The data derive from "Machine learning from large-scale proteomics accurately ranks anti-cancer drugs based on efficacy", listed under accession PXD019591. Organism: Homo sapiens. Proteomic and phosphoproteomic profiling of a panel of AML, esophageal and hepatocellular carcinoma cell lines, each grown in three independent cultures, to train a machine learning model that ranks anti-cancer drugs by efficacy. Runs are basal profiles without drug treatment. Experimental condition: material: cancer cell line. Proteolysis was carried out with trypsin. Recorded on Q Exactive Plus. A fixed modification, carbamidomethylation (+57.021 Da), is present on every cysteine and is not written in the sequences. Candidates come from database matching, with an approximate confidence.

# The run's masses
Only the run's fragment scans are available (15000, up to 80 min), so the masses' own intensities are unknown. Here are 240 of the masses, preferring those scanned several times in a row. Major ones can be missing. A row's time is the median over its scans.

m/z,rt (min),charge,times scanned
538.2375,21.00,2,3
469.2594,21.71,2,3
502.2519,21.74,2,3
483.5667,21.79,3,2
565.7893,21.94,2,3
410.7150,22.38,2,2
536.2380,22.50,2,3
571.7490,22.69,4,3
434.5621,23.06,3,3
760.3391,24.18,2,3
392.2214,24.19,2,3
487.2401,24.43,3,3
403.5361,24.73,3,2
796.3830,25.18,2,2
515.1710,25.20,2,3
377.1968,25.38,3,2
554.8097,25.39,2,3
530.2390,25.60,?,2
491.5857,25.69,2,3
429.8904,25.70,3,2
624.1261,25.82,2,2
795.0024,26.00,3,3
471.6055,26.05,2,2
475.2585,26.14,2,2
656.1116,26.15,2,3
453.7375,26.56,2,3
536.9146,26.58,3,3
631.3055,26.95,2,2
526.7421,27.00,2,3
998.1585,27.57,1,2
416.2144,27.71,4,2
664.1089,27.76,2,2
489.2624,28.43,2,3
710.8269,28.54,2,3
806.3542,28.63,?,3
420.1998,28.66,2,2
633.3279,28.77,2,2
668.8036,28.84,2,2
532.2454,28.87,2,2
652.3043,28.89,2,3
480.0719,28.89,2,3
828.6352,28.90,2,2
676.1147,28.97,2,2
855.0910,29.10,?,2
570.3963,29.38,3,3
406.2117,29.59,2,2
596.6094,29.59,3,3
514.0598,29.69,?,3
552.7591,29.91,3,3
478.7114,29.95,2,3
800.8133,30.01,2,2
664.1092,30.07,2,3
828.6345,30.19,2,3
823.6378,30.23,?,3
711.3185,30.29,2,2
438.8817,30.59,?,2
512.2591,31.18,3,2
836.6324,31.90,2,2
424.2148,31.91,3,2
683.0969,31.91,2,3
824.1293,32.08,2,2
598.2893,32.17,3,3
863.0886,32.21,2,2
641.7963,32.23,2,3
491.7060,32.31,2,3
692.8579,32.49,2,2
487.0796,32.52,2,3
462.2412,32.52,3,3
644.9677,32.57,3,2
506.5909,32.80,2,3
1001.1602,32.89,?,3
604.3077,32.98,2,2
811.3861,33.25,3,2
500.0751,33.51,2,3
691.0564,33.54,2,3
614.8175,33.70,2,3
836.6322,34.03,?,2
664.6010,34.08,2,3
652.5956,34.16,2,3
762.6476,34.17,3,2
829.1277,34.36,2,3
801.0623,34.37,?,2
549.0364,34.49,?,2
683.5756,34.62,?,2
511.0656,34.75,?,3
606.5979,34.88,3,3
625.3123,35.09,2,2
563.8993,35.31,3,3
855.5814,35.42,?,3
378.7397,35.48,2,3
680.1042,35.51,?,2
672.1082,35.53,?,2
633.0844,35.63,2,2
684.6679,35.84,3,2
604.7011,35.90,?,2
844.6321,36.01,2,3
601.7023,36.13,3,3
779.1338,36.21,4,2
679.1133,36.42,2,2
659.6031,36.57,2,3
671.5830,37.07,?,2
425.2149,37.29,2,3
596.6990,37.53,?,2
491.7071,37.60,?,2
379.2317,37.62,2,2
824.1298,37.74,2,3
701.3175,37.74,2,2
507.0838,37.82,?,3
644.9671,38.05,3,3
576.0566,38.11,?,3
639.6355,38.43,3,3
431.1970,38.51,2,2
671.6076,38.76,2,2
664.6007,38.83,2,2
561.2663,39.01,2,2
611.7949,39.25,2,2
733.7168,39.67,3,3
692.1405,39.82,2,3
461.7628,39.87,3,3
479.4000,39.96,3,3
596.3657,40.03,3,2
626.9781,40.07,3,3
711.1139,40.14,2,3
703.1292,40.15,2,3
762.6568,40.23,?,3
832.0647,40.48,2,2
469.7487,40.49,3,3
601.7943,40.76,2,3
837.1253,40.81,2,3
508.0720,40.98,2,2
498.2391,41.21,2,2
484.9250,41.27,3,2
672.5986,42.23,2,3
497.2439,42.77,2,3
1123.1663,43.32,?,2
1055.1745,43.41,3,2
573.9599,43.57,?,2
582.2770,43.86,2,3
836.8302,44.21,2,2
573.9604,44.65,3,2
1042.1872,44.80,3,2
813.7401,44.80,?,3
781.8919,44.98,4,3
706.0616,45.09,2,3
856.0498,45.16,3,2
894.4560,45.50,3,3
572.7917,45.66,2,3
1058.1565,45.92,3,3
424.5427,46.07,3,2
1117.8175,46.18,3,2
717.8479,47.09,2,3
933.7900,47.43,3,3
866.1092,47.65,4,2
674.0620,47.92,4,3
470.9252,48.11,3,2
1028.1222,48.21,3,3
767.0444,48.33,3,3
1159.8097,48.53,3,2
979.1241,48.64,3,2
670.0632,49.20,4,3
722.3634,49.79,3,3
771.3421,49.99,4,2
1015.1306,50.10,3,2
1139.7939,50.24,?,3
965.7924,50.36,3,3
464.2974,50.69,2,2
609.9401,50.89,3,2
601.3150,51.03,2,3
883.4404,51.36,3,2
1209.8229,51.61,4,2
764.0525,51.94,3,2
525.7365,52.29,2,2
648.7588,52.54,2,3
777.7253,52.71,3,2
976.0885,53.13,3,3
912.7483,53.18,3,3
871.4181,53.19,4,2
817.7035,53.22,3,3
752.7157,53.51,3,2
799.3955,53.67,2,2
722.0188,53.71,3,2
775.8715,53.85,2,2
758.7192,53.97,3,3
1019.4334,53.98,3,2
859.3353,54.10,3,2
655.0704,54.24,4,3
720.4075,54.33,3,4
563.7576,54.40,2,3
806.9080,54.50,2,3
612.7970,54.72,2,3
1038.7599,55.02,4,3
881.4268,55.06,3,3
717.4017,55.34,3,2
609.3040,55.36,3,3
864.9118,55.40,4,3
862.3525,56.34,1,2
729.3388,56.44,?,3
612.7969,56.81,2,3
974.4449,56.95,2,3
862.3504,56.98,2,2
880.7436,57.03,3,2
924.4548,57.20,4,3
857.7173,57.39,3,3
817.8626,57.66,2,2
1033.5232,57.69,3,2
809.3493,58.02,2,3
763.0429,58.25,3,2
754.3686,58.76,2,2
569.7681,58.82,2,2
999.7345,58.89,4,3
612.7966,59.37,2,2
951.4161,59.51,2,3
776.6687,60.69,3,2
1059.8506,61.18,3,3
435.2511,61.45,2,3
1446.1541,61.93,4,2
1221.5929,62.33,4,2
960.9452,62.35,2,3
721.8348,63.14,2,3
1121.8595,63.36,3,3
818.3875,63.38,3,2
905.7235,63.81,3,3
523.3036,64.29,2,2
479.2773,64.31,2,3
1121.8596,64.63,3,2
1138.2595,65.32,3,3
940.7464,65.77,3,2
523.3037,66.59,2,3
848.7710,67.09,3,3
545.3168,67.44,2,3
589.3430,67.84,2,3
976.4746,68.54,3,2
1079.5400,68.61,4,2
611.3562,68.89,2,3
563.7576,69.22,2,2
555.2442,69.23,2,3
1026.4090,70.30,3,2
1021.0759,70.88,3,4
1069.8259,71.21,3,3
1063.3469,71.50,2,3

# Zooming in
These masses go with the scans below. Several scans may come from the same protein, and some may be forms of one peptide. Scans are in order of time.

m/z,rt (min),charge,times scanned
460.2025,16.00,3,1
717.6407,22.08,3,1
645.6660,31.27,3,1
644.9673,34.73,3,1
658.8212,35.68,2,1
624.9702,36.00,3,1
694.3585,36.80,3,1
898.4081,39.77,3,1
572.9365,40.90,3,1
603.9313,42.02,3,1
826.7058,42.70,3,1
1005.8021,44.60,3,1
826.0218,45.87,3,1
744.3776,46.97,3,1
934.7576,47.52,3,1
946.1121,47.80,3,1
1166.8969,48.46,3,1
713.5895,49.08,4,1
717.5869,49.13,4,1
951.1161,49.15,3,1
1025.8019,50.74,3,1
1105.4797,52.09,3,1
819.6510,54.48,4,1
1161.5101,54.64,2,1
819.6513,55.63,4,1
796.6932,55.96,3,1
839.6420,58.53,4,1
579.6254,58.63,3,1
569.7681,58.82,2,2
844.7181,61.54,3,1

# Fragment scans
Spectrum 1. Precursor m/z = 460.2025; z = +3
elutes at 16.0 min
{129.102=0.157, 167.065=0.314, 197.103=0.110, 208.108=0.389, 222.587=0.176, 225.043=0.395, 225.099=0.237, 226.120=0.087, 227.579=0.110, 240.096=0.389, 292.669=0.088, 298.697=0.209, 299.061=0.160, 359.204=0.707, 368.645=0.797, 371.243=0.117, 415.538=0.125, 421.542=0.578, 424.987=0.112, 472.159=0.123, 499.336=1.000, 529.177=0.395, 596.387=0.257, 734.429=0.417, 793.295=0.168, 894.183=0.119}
Peak labels: 499.336 -> y4; 596.387 -> y5; 298.697 -> y5^2; 225.099 -> b2; 472.159 -> b4; 529.177 -> b5; 129.102 -> y1-H2O; 227.579 -> b4-H2O^2; 197.103 -> a2
Call: HSCSGSS(ph)PPRVK
Est. probability: 0.75
Alternatives: HSCSGS(ph)SPPRVK [0.15]
Positional isomers that this scan does not fully resolve.

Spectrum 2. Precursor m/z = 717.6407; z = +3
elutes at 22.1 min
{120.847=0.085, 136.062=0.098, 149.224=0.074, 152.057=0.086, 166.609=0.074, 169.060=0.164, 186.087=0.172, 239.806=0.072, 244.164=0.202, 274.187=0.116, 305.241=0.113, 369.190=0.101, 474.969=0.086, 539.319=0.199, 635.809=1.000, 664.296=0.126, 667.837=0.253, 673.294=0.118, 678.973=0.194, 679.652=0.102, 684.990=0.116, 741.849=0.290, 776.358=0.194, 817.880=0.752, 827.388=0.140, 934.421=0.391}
Peak labels: 274.187 -> y2; 635.809 -> y11^2; 741.849 -> y13^2; 186.087 -> b2; 776.358 -> y14-H3PO4^2; 934.421 -> y17-H3PO4^2; 169.060 -> b2-NH3; 684.990 -> precursor-H3PO4^3
Call: GQSQTS(ph)PDHRSDTSSPEVR
Est. probability: 0.90
Alternatives: n/a

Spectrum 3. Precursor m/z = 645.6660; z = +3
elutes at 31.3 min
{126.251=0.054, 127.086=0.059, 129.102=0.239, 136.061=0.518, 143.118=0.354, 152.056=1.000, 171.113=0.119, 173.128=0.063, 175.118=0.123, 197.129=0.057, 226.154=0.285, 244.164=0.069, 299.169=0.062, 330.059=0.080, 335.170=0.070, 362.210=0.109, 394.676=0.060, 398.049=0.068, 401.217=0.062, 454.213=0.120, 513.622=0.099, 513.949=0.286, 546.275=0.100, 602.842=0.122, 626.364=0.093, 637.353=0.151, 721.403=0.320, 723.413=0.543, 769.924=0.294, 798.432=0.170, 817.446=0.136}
Peak labels: 175.118 -> y1; 401.217 -> y3; 626.364 -> y5; 723.413 -> y6; 362.210 -> y6^2; 602.842 -> y11^2; 171.113 -> b2; 299.169 -> b4; 637.353 -> y12-H3PO4^2; 721.403 -> y14-H3PO4^2; 769.924 -> y15-H3PO4^2; 798.432 -> y16-H3PO4^2; 143.118 -> a2; 226.154 -> internal-PK
Call: GLAGPPAS(ph)PGKAQPPKPER
Est. probability: 0.99
Alternatives: n/a

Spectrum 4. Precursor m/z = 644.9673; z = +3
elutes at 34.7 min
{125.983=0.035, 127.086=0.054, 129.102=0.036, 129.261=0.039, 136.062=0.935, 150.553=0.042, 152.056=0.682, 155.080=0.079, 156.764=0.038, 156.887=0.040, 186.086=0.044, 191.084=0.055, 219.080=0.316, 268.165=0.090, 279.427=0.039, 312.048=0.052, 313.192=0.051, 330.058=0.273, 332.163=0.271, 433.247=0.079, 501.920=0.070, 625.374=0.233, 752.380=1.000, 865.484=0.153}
Peak labels: 625.374 -> y5; 313.192 -> y5^2; 219.080 -> b2; 332.163 -> b3; 129.102 -> y1-H2O; 752.380 -> y14-H3PO4^2; 155.080 -> b2-CH4SO; 268.165 -> b3-CH4SO; 191.084 -> a2
Call: M(ox)ALPPQEDATAS(ph)PPRQK
Est. probability: 0.55
Alternatives: M(ox)ALPPQEDAT(ph)ASPPRQK [0.05]
Positional isomers that this scan does not fully resolve.

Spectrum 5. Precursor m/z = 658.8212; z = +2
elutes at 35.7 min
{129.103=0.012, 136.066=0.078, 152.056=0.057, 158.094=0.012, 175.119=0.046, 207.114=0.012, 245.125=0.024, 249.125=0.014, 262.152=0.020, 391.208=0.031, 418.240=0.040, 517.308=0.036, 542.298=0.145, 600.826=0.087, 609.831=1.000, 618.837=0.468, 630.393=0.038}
Peak labels: 175.119 -> y1; 262.152 -> y2; 418.240 -> y4; 517.308 -> y5; 630.393 -> y6; 391.208 -> b3; 158.094 -> y1-NH3; 245.125 -> y2-NH3; 207.114 -> a2; 609.831 -> precursor-H3PO4^2
Call: YARS(ph)EIVGVSR
Est. probability: 0.99
Alternatives: n/a

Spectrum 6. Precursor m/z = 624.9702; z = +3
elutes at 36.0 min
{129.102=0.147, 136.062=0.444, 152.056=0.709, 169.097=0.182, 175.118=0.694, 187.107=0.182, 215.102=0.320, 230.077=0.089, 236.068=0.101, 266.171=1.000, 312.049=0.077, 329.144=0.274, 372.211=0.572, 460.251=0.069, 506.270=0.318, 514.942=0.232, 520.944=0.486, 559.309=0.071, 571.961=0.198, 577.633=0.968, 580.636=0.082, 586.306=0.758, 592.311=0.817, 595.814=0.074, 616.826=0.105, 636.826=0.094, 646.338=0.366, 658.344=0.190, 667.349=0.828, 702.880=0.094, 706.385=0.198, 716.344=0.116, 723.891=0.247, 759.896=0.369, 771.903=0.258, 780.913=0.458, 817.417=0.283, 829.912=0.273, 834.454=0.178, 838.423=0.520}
Peak labels: 175.118 -> y1; 266.171 -> y4^2; 372.211 -> y6^2; 716.344 -> y11^2; 215.102 -> b2; 329.144 -> b3; 616.826 -> y10-H3PO4^2; 667.349 -> y11-H3PO4^2; 723.891 -> y12-H3PO4^2; 780.913 -> y13-H3PO4^2; 838.423 -> y14-H3PO4^2; 187.107 -> a2; 592.311 -> precursor-H3PO4^3; 230.077 -> internal-DN
Call: VDNLTYRTS(ph)PDSLRR
Est. probability: 0.85
Alternatives: VDNLTYRT(ph)SPDSLRR [0.10]
Positional isomers that this scan does not fully resolve.

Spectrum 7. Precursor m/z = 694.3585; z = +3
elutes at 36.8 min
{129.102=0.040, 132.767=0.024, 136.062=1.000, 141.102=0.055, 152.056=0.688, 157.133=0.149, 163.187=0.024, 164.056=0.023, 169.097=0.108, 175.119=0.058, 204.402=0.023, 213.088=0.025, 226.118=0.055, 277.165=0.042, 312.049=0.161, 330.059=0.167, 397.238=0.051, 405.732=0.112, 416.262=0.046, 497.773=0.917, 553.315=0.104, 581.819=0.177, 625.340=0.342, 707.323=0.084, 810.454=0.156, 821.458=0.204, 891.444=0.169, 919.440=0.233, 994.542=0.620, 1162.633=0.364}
Peak labels: 175.119 -> y1; 416.262 -> y4; 553.315 -> y5; 277.165 -> y5^2; 810.454 -> y8; 405.732 -> y8^2; 994.542 -> y10; 497.773 -> y10^2; 1162.633 -> y12; 581.819 -> y12^2; 919.440 -> b9; 625.340 -> b7-H3PO4; 821.458 -> b9-H3PO4; 157.133 -> a2; 891.444 -> a9; 141.102 -> internal-PA-CO; 169.097 -> internal-PA
Call: ALSGRAS(ph)PVPAPSSGLHAAVR
Est. probability: 0.75
Alternatives: ALS(ph)GRASPVPAPSSGLHAAVR [0.15]
Positional isomers that this scan does not fully resolve.

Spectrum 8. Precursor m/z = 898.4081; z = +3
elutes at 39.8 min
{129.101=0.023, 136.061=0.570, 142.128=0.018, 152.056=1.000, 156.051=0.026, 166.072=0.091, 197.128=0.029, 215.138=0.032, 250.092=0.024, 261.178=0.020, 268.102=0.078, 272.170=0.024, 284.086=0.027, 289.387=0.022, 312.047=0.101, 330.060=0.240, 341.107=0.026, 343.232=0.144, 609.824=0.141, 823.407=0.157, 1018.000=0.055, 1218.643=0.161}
Peak labels: 272.170 -> y2; 1218.643 -> y10; 609.824 -> y10^2; 823.407 -> y14^2; 215.138 -> a2
Call: ELQGDGPPSS(ph)PTNDPTVKYETQPR
Est. probability: 0.45
Alternatives: ELQGDGPPS(ph)SPTNDPTVKYETQPR [0.10]
Positional isomers that this scan does not fully resolve.

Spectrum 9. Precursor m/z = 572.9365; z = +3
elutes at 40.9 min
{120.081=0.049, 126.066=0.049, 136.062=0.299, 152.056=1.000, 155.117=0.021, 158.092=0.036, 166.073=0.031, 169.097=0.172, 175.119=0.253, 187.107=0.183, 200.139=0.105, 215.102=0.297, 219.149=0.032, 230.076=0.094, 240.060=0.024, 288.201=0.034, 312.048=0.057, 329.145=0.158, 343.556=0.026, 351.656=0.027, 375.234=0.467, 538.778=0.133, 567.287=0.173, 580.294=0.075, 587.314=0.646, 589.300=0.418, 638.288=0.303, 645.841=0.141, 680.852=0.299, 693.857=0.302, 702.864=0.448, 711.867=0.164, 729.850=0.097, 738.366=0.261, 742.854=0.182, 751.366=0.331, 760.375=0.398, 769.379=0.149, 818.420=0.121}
Relative to scan 6, the neutral mass is about 156.10 Da lighter. The peaks in common include scan 6's b2, b3 and y1. Shifted by that mass, divided by the ion's charge: scan 6's y11^2 to 638.288 (y10^2 here).
Peak labels: 175.119 -> y1; 288.201 -> y2; 375.234 -> y3; 587.314 -> y5; 638.288 -> y10^2; 215.102 -> b2; 329.145 -> b3; 158.092 -> y1-NH3; 538.778 -> y9-H3PO4^2; 589.300 -> y10-H3PO4^2; 645.841 -> y11-H3PO4^2; 702.864 -> y12-H3PO4^2; 742.854 -> y12-H2O^2; 760.375 -> y13-H3PO4^2; 187.107 -> a2; 230.076 -> internal-DN
Call: VDNLTYRTS(ph)PDSLR
Est. probability: 0.90
Alternatives: VDNLTYRT(ph)SPDSLR [0.10]
Positional isomers that this scan does not fully resolve.

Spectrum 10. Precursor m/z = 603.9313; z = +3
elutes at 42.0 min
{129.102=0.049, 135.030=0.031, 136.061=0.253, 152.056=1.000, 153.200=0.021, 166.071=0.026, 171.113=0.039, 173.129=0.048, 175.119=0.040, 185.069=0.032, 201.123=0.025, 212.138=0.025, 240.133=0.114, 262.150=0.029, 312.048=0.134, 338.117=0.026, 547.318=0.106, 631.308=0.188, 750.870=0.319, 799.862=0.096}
Peak labels: 175.119 -> y1; 262.150 -> y2; 547.318 -> y5; 171.113 -> b2; 338.117 -> b3; 631.308 -> y12-H3PO4^2; 799.862 -> y15-H3PO4^2; 240.133 -> b3-H3PO4
Call: LGS(ph)LSARSDS(ph)EATISR
Est. probability: 0.35
Alternatives: LGS(ph)LSARS(ph)DSEATISR [0.30]; LGS(ph)LS(ph)ARSDSEATISR [0.20]
Positional isomers that this scan does not fully resolve.

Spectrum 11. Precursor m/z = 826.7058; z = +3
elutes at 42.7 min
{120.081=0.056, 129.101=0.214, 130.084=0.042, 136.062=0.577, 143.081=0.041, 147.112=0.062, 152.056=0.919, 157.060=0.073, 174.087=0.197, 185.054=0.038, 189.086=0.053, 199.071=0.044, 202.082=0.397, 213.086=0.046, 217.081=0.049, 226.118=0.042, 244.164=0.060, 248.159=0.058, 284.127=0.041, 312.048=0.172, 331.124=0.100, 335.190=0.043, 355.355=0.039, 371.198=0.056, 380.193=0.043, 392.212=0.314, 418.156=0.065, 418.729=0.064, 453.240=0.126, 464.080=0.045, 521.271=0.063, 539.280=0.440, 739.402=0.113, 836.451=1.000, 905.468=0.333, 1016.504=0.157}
Peak labels: 147.112 -> y1; 248.159 -> y2; 335.190 -> y3; 392.212 -> y4; 539.280 -> y5; 739.402 -> y7; 836.451 -> y8; 418.729 -> y8^2; 202.082 -> b2; 331.124 -> b3; 418.156 -> b4; 129.101 -> y1-H2O; 130.084 -> y1-NH3; 521.271 -> y5-H2O; 905.468 -> y9-H3PO4; 453.240 -> y9-H3PO4^2; 185.054 -> b2-NH3; 174.087 -> a2; 143.081 -> internal-AA; 189.086 -> internal-ST; 199.071 -> internal-SE-H2O; 217.081 -> internal-SE; 120.081 -> imm. F
Call: NSESESNKVAAETQS(ph)PSLFGSTK
Est. probability: 0.95
Alternatives: n/a

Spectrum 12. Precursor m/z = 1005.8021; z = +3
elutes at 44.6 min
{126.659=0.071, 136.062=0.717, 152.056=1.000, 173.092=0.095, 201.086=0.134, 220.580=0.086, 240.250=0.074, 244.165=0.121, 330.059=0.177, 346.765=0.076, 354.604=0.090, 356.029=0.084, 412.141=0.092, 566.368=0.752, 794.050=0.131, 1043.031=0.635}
Peak labels: 244.165 -> y2; 566.368 -> y5; 201.086 -> b2; 1043.031 -> y22-H3PO4^2; 173.092 -> a2
Call: AESSSGGGTVPSSAGILEQGPSPGDGS(ph)PPKPK
Est. probability: 0.35
Alternatives: AESSSGGGTVPSSAGILEQGPS(ph)PGDGSPPKPK [0.15]
Positional isomers that this scan does not fully resolve.

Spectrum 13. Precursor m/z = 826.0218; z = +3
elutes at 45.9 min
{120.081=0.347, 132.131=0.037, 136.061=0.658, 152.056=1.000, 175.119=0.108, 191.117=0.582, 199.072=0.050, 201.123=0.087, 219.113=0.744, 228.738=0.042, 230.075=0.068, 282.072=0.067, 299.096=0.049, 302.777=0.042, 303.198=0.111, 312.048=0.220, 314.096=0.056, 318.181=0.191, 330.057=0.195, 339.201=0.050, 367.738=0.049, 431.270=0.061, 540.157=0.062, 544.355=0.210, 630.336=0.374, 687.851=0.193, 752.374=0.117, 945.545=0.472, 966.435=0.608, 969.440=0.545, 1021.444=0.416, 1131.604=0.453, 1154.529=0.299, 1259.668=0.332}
Peak labels: 175.119 -> y1; 431.270 -> y3; 544.355 -> y4; 945.545 -> y9; 1131.604 -> y11; 1259.668 -> y13; 630.336 -> y13^2; 687.851 -> y14^2; 752.374 -> y15^2; 219.113 -> b2; 318.181 -> b3; 966.435 -> y19-H3PO4^2; 191.117 -> a2; 201.123 -> internal-SL; 120.081 -> imm. F
Call: AFVEDS(ph)EDEDGAGEGGSSLLQKR
Est. probability: 0.99
Alternatives: n/a

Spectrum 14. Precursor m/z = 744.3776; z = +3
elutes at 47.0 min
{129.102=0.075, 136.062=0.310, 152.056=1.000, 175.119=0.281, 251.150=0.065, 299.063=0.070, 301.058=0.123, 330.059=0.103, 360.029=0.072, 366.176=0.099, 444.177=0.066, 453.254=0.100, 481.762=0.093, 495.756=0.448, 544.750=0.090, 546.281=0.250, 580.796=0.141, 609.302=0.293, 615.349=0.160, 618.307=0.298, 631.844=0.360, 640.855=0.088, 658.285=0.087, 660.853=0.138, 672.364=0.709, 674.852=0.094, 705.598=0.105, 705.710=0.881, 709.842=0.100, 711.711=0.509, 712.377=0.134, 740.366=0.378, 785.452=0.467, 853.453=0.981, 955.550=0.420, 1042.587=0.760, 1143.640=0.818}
Peak labels: 175.119 -> y1; 615.349 -> y5; 672.364 -> y6; 785.452 -> y7; 955.550 -> y9; 1042.587 -> y10; 1143.640 -> y11; 640.855 -> y12^2; 544.750 -> b9^2; 631.844 -> y12-H2O^2; 453.254 -> b4-H3PO4; 740.366 -> b7-H3PO4; 853.453 -> b8-H3PO4; 495.756 -> b9-H3PO4^2; 546.281 -> b10-H3PO4^2; 618.307 -> b12-H3PO4^2; 658.285 -> b12-H2O^2; 674.852 -> b13-H3PO4^2; 711.711 -> precursor-H3PO4^3; 251.150 -> internal-LH
Call: RQVS(ph)ASELHTSGILGPETLR
Est. probability: 0.65
Alternatives: RQVSAS(ph)ELHTSGILGPETLR [0.35]
Positional isomers that this scan does not fully resolve.

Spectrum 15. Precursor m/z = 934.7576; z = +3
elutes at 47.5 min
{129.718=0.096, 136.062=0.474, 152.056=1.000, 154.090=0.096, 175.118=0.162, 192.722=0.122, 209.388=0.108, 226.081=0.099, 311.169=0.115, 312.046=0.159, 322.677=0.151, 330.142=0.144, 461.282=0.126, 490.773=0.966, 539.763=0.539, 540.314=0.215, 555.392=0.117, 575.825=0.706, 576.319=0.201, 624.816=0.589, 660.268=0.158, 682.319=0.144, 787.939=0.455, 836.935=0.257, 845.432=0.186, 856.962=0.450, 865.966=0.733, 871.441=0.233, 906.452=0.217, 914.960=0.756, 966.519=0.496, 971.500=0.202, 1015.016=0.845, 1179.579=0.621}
Peak labels: 175.118 -> y1; 322.677 -> y5^2; 539.763 -> y8^2; 624.816 -> y10^2; 682.319 -> y11^2; 836.935 -> y14^2; 490.773 -> y8-H3PO4^2; 540.314 -> y9-H3PO4^2; 575.825 -> y10-H3PO4^2; 787.939 -> y14-H3PO4^2; 871.441 -> y15-H3PO4^2; 914.960 -> y16-H3PO4^2; 971.500 -> y17-H3PO4^2; 1015.016 -> y18-H3PO4^2; 1179.579 -> y21-H3PO4^2; 330.142 -> internal-SNQ
Call: AGMSSNQSISS(ph)PVLDAVPRT(ph)PSRER
Est. probability: 0.90
Alternatives: AGMSSNQSISS(ph)PVLDAVPRTPS(ph)RER [0.10]
Positional isomers that this scan does not fully resolve.

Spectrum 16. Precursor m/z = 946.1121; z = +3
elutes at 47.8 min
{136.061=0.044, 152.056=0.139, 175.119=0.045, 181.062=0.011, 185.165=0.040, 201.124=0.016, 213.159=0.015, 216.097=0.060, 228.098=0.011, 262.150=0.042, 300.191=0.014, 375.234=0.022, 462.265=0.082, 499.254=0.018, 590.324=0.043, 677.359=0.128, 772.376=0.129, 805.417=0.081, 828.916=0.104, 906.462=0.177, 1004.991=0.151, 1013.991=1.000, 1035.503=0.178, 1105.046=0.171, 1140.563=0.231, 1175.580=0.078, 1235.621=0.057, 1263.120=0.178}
Peak labels: 175.119 -> y1; 262.150 -> y2; 375.234 -> y3; 772.376 -> y15^2; 828.916 -> y16^2; 1013.991 -> y20^2; 213.159 -> b2; 300.191 -> b3; 1004.991 -> y20-H2O^2; 1105.046 -> y22-H3PO4^2; 1140.563 -> y23-H3PO4^2; 1263.120 -> y26-H3PO4^2; 185.165 -> a2; 201.124 -> internal-LS; 216.097 -> internal-SQ
Call: VLSSAAS(ph)LPGSELPSSRPEGSQGGELSR with an M+1 precursor
Est. probability: 0.85
Alternatives: n/a

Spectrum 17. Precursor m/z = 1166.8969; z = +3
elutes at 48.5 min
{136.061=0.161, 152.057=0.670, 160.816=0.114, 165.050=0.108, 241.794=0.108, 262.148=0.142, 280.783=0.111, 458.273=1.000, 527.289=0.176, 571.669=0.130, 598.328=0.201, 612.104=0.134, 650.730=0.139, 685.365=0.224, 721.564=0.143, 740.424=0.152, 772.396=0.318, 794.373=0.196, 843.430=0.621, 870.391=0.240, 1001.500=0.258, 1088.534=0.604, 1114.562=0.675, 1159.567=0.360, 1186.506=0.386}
Peak labels: 262.148 -> y2; 458.273 -> y4; 1186.506 -> y12; 740.424 -> b7; 1114.562 -> b11; 527.289 -> y5-H3PO4; 598.328 -> y6-H3PO4; 772.396 -> y8-H3PO4; 843.430 -> y9-H3PO4; 1001.500 -> y11-H3PO4; 1088.534 -> y12-H3PO4; 1159.567 -> y13-H3PO4
Call: INKTSPVTASDPAGPSYAAATLQASSAASSAS(ph)PVSR
Est. probability: 0.90
Alternatives: n/a

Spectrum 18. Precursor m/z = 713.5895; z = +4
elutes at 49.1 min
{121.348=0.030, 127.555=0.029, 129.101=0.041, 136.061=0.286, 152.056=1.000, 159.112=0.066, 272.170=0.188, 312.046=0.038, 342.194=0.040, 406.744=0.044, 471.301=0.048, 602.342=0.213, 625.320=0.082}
Peak labels: 272.170 -> y2; 471.301 -> y4; 602.342 -> y5; 406.744 -> y7^2; 159.112 -> a2
Call: SVISHSVTSDMQTIEQES(ph)PIMAKPR
Est. probability: 0.25
Alternatives: S(ph)VISHSVTSDMQTIEQESPIMAKPR [0.15]; SVIS(ph)HSVTSDMQTIEQESPIMAKPR [0.05]; SVISHSVTS(ph)DMQTIEQESPIMAKPR [0.05]
Positional isomers that this scan does not fully resolve.

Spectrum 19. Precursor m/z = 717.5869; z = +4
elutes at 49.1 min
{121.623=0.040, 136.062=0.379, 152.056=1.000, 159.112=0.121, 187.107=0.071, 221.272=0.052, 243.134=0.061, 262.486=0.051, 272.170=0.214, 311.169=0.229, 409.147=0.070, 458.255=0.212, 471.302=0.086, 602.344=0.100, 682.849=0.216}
Peak labels: 272.170 -> y2; 471.302 -> y4; 602.344 -> y5; 187.107 -> b2; 159.112 -> a2
Call: SVIS(ph)HSVTSDM(ox)QTIEQESPIMAKPR
Est. probability: 0.15
Alternatives: SVIS(ph)HSVTSDMQTIEQESPIM(ox)AKPR [0.10]; SVISHSVTSDMQTIEQES(ph)PIM(ox)AKPR [0.10]; SVISHSVTS(ph)DMQTIEQESPIM(ox)AKPR [0.05]
Positional isomers that this scan does not fully resolve.

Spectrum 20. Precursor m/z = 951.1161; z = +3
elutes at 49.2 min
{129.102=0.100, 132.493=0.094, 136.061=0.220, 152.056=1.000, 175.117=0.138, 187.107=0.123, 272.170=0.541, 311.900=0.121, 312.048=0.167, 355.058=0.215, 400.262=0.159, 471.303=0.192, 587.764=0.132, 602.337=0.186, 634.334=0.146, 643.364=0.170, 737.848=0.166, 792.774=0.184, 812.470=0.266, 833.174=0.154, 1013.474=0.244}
Peak labels: 175.117 -> y1; 272.170 -> y2; 400.262 -> y3; 471.303 -> y4; 602.337 -> y5; 812.470 -> y7; 187.107 -> b2; 1013.474 -> b10; 634.334 -> y11-H3PO4^2
Call: SVISHSVTSDMQTIEQES(ph)PIMAKPR
Est. probability: 0.80
Alternatives: SVISHSVTSDMQT(ph)IEQESPIMAKPR [0.05]
Positional isomers that this scan does not fully resolve.

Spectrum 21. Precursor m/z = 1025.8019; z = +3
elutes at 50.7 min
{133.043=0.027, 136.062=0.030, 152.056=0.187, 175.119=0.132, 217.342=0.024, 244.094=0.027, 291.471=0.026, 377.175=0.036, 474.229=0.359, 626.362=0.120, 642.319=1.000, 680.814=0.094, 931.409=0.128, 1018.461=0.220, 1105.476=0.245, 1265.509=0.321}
Peak labels: 175.119 -> y1; 377.175 -> y3; 474.229 -> y4; 642.319 -> y6; 931.409 -> y9; 1105.476 -> y11; 1265.509 -> y12; 626.362 -> b6-H3PO4; 133.043 -> imm. C(cam)
Call: VTSLRS(ph)PGASVSSSLTSLCSSSSDPAPSDR
Est. probability: 0.50
Alternatives: VTS(ph)LRSPGASVSSSLTSLCSSSSDPAPSDR [0.10]; VT(ph)SLRSPGASVSSSLTSLCSSSSDPAPSDR [0.05]
Positional isomers that this scan does not fully resolve.

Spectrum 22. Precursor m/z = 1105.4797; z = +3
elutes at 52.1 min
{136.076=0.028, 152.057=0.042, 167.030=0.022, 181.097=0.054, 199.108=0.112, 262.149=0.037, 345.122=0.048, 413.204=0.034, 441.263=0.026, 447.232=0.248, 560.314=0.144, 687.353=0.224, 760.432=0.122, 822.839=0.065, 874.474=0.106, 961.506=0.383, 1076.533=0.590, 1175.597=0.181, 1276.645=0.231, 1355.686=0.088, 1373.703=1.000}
Peak labels: 262.149 -> y2; 447.232 -> y4; 560.314 -> y5; 760.432 -> y7; 874.474 -> y8; 961.506 -> y9; 1076.533 -> y10; 1175.597 -> y11; 1276.645 -> y12; 1373.703 -> y13; 687.353 -> y13^2; 1355.686 -> y13-H2O; 345.122 -> b4-H3PO4; 181.097 -> internal-PT-H2O; 199.108 -> internal-PT; 413.204 -> internal-PTVD; 136.076 -> imm. Y
Call: SGMS(ph)PEQSRFQSDSSSYPTVDSNSLLGQSR
Est. probability: 0.50
Alternatives: SGMSPEQSRFQS(ph)DSSSYPTVDSNSLLGQSR [0.05]; SGMSPEQSRFQSDS(ph)SSYPTVDSNSLLGQSR [0.05]; SGMSPEQSRFQSDSS(ph)SYPTVDSNSLLGQSR [0.05]
Positional isomers that this scan does not fully resolve.

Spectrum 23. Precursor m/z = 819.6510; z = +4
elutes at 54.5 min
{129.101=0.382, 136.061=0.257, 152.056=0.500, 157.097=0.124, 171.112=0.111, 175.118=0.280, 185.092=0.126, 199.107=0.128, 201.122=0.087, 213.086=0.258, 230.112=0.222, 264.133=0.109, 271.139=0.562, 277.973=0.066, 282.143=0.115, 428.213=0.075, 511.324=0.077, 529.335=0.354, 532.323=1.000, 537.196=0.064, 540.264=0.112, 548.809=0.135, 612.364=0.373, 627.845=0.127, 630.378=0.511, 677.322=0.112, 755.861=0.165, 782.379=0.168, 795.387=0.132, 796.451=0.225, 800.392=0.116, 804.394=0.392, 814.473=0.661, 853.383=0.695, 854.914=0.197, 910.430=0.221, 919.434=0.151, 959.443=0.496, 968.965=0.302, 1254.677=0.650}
Peak labels: 175.118 -> y1; 532.323 -> y4; 853.383 -> y14^2; 529.335 -> b5; 630.378 -> b6; 814.473 -> b8; 755.861 -> y13-H3PO4^2; 804.394 -> y14-H3PO4^2; 854.914 -> y15-H3PO4^2; 919.434 -> y16-H3PO4^2; 968.965 -> y17-H3PO4^2; 511.324 -> b5-H2O; 612.364 -> b6-H2O; 796.451 -> b8-H2O; 157.097 -> internal-PS-CO; 171.112 -> internal-TP-CO; 185.092 -> internal-PS; 199.107 -> internal-TP; 201.122 -> internal-TV; 213.086 -> internal-PD; 230.112 -> internal-TQ; 264.133 -> internal-PSP-H2O; 282.143 -> internal-PSP; 428.213 -> internal-PTTQ; 540.264 -> internal-PDLVD; 677.322 -> internal-PDLVDH
Call: KTVSLTPSPTTQVETPDLVDHDNTS(ph)PLFR
Est. probability: 0.80
Alternatives: KTVSLTPSPTTQVETPDLVDHDNT(ph)SPLFR [0.10]
Positional isomers that this scan does not fully resolve.

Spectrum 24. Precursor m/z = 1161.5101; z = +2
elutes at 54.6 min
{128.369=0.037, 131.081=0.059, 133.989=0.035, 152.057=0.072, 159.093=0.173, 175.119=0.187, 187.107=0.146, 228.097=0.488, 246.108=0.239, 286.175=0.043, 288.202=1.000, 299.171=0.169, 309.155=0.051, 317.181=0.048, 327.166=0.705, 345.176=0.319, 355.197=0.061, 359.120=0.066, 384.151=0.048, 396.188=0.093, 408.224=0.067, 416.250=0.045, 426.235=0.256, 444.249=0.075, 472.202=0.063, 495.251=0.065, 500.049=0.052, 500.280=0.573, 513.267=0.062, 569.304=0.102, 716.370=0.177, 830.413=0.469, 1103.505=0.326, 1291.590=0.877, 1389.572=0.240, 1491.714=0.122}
Peak labels: 175.119 -> y1; 288.202 -> y2; 500.280 -> y4; 1389.572 -> y12; 246.108 -> b3; 345.176 -> b4; 444.249 -> b5; 569.304 -> y5-H3PO4; 716.370 -> y6-H3PO4; 830.413 -> y7-H3PO4; 1291.590 -> y12-H3PO4; 1491.714 -> y14-H3PO4; 228.097 -> b3-H2O; 327.166 -> b4-H2O; 426.235 -> b5-H2O; 513.267 -> b6-H2O; 1103.505 -> b12-H2O; 131.081 -> a2; 317.181 -> a4; 416.250 -> a5; 187.107 -> internal-SV; 286.175 -> internal-SVV
Call: SASVVSSDSISTSADNFS(ph)PDLR
Est. probability: 0.99
Alternatives: n/a

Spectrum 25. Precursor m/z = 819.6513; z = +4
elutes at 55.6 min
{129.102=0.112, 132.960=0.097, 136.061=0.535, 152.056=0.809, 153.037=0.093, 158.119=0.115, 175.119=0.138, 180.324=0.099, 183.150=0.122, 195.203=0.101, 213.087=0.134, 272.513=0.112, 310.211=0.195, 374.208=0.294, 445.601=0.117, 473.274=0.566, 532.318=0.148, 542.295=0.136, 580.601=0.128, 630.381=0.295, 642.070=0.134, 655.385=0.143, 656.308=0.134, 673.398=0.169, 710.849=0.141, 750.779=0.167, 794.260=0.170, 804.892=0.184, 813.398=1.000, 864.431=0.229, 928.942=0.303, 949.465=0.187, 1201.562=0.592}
Peak labels: 175.119 -> y1; 532.318 -> y4; 949.465 -> y8; 1201.562 -> y10; 813.398 -> y14^2; 630.381 -> b6; 710.849 -> b13^2; 804.892 -> y14-NH3^2
Call: KTVSLTPS(ph)PTTQVETPDLVDHDNTSPLFR
Est. probability: 0.55
Alternatives: KTVSLTPSPTTQVET(ph)PDLVDHDNTSPLFR [0.15]; KTVSLTPSPTT(ph)QVETPDLVDHDNTSPLFR [0.05]; KTVSLTPSPT(ph)TQVETPDLVDHDNTSPLFR [0.05]
Positional isomers that this scan does not fully resolve.

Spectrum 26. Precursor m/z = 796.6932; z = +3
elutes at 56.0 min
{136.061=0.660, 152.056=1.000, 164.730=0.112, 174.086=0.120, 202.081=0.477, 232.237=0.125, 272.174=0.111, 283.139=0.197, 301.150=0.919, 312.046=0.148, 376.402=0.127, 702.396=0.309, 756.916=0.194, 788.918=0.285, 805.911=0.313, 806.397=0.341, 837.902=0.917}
Peak labels: 702.396 -> y6; 202.081 -> b2; 301.150 -> b3; 837.902 -> y15-H3PO4^2; 283.139 -> b3-H2O; 174.086 -> a2
Call: NSVLSDPGLDS(ph)PRTS(ph)PVIM(ox)AR
Est. probability: 0.40
Alternatives: NSVLSDPGLDSPRT(ph)S(ph)PVIM(ox)AR [0.10]; NSVLSDPGLDS(ph)PRT(ph)SPVIM(ox)AR [0.05]
Positional isomers that this scan does not fully resolve.

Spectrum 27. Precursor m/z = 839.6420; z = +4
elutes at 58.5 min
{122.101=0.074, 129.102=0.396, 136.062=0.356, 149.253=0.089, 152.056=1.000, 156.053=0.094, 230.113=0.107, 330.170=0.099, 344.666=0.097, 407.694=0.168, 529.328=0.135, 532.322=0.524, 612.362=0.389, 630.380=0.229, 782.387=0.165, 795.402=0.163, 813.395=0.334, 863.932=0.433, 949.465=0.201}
Peak labels: 532.322 -> y4; 949.465 -> y8; 813.395 -> y14^2; 863.932 -> y15^2; 529.328 -> b5; 630.380 -> b6; 612.362 -> b6-H2O
Call: KTVSLTPS(ph)PTT(ph)QVETPDLVDHDNTSPLFR
Est. probability: 0.15
Alternatives: KTVSLTPS(ph)PTTQVET(ph)PDLVDHDNTSPLFR [0.15]; KTVSLTPS(ph)PT(ph)TQVETPDLVDHDNTSPLFR [0.15]
Positional isomers that this scan does not fully resolve.

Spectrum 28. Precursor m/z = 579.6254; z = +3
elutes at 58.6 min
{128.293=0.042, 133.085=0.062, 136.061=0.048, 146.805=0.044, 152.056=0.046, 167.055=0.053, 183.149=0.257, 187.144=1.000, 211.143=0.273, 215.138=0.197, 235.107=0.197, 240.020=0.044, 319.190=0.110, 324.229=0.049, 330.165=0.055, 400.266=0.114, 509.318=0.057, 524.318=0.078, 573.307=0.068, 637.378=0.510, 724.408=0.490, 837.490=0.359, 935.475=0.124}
Peak labels: 400.266 -> y3; 935.475 -> y8; 573.307 -> y10^2; 215.138 -> b2; 330.165 -> b3; 637.378 -> y6-H3PO4; 319.190 -> y6-H3PO4^2; 724.408 -> y7-H3PO4; 837.490 -> y8-H3PO4; 524.318 -> y10-H3PO4^2; 187.144 -> a2; 183.149 -> internal-PL-CO; 211.143 -> internal-PL; 324.229 -> internal-PLL
Call: TLDFDPLLSPAS(ph)PKR
Est. probability: 0.99
Alternatives: n/a

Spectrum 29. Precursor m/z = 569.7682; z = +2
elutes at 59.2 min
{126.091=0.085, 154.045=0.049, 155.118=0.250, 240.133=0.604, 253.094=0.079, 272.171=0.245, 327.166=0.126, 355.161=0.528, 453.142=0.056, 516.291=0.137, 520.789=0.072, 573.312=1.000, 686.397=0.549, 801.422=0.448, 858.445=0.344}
Peak labels: 272.171 -> y2; 516.291 -> y4; 573.312 -> y5; 686.397 -> y6; 801.422 -> y7; 858.445 -> y8; 240.133 -> b3-H3PO4; 355.161 -> b4-H3PO4; 253.094 -> a2
Call: S(ph)LGDLGPFPR
Est. probability: 0.99
Alternatives: n/a

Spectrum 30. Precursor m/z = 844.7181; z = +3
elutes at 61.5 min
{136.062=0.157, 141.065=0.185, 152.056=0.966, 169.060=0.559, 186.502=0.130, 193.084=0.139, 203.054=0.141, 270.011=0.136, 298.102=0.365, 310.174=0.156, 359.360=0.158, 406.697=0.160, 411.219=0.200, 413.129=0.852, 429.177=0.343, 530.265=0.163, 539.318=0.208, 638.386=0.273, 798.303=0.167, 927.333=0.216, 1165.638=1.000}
Peak labels: 310.174 -> y2; 539.318 -> y4; 638.386 -> y5; 1165.638 -> y10; 169.060 -> b2-H3PO4; 298.102 -> b3-H3PO4; 413.129 -> b4-H3PO4; 798.303 -> b7-H3PO4; 927.333 -> b8-H3PO4
Call: (ac)-S(ph)GEDEQQEQTIAEDLVVTKYK
Est. probability: 0.90
Alternatives: n/a

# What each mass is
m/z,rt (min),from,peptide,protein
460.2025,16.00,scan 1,HSCSGSS(ph)PPRVK (site uncertain),SRRM2
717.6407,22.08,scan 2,GQSQTS(ph)PDHRSDTSSPEVR,SRRM2
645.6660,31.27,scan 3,GLAGPPAS(ph)PGKAQPPKPER,NHSL3
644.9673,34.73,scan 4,M(ox)ALPPQEDATAS(ph)PPRQK (uncertain),"SRRM2, if the peptide is right"
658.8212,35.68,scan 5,YARS(ph)EIVGVSR,PKP2
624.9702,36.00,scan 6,VDNLTYRTS(ph)PDSLRR (site uncertain),SRSF8
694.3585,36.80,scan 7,ALSGRAS(ph)PVPAPSSGLHAAVR (site uncertain),NHSL3
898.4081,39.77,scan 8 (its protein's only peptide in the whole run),ELQGDGPPSS(ph)PTNDPTVKYETQPR (only a guess),"CHD3, if the peptide is right (rests on one peptide)"
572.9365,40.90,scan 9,VDNLTYRTS(ph)PDSLR (site uncertain),SRSF8
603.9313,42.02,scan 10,LGS(ph)LSARSDS(ph)EATISR (site uncertain),CEP170
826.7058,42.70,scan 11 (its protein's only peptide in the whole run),NSESESNKVAAETQS(ph)PSLFGSTK,NUP50 (rests on one peptide)
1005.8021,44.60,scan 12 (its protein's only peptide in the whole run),AESSSGGGTVPSSAGILEQGPSPGDGS(ph)PPKPK (only a guess),"ARHGAP17, if the peptide is right (rests on one peptide)"
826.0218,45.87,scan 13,AFVEDS(ph)EDEDGAGEGGSSLLQKR,KRI1
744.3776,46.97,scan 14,RQVS(ph)ASELHTSGILGPETLR (site uncertain),EPPK1
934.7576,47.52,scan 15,AGMSSNQSISS(ph)PVLDAVPRT(ph)PSRER (site uncertain),SRRM2
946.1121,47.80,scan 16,VLSSAAS(ph)LPGSELPSSRPEGSQGGELSR with an M+1 precursor,SEC16A
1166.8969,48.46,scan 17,INKTSPVTASDPAGPSYAAATLQASSAASSAS(ph)PVSR,XRCC1
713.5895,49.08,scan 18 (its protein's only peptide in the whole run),SVISHSVTSDMQTIEQES(ph)PIMAKPR (only a guess),"ARFGAP3, if the peptide is right (rests on one peptide)"
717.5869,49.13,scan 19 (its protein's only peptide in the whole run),SVIS(ph)HSVTSDM(ox)QTIEQESPIMAKPR (only a guess),"ARFGAP3, if the peptide is right (rests on one peptide)"
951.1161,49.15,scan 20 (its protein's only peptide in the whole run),SVISHSVTSDMQTIEQES(ph)PIMAKPR (site uncertain),ARFGAP3 (rests on one peptide)
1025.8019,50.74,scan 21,VTSLRS(ph)PGASVSSSLTSLCSSSSDPAPSDR (uncertain),"NHSL3, if the peptide is right"
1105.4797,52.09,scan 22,SGMS(ph)PEQSRFQSDSSSYPTVDSNSLLGQSR (uncertain),"SRRM2, if the peptide is right"
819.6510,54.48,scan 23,KTVSLTPSPTTQVETPDLVDHDNTS(ph)PLFR (site uncertain),PTPN12
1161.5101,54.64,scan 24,SASVVSSDSISTSADNFS(ph)PDLR,MTMR2
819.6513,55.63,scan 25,KTVSLTPS(ph)PTTQVETPDLVDHDNTSPLFR (site uncertain),PTPN12
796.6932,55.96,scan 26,NSVLSDPGLDS(ph)PRTS(ph)PVIM(ox)AR (only a guess),"ARHGEF11, if the peptide is right"
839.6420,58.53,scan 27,KTVSLTPS(ph)PTT(ph)QVETPDLVDHDNTSPLFR (only a guess),"PTPN12, if the peptide is right"
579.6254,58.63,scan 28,TLDFDPLLSPAS(ph)PKR,AKIRIN2
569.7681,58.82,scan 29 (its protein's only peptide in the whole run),S(ph)LGDLGPFPR,C6orf141 (rests on one peptide)
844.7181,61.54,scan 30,(ac)-S(ph)GEDEQQEQTIAEDLVVTKYK,PA2G4

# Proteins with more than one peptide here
- Scans 1, 2 and 15: 3 peptides of Serine/arginine repetitive matrix protein 2 (SRRM2, Q9UQ35). These scans cover residues 889-900, 1059-1077 and 1394-1418 of its 2752 residues. Scans 4 and 22 may belong here too.
- Scans 3 and 7: 2 peptides of NHS-like protein 3 (NHSL3, Q9P206). These scans cover residues 538-556 and 856-876 of its 1035 residues. Scan 21 may belong here too.
- Scans 6 and 9: 2 peptides of Serine/arginine-rich splicing factor 8 (SRSF8, Q9BRL6). These scans cover residues 18-32 of its 282 residues.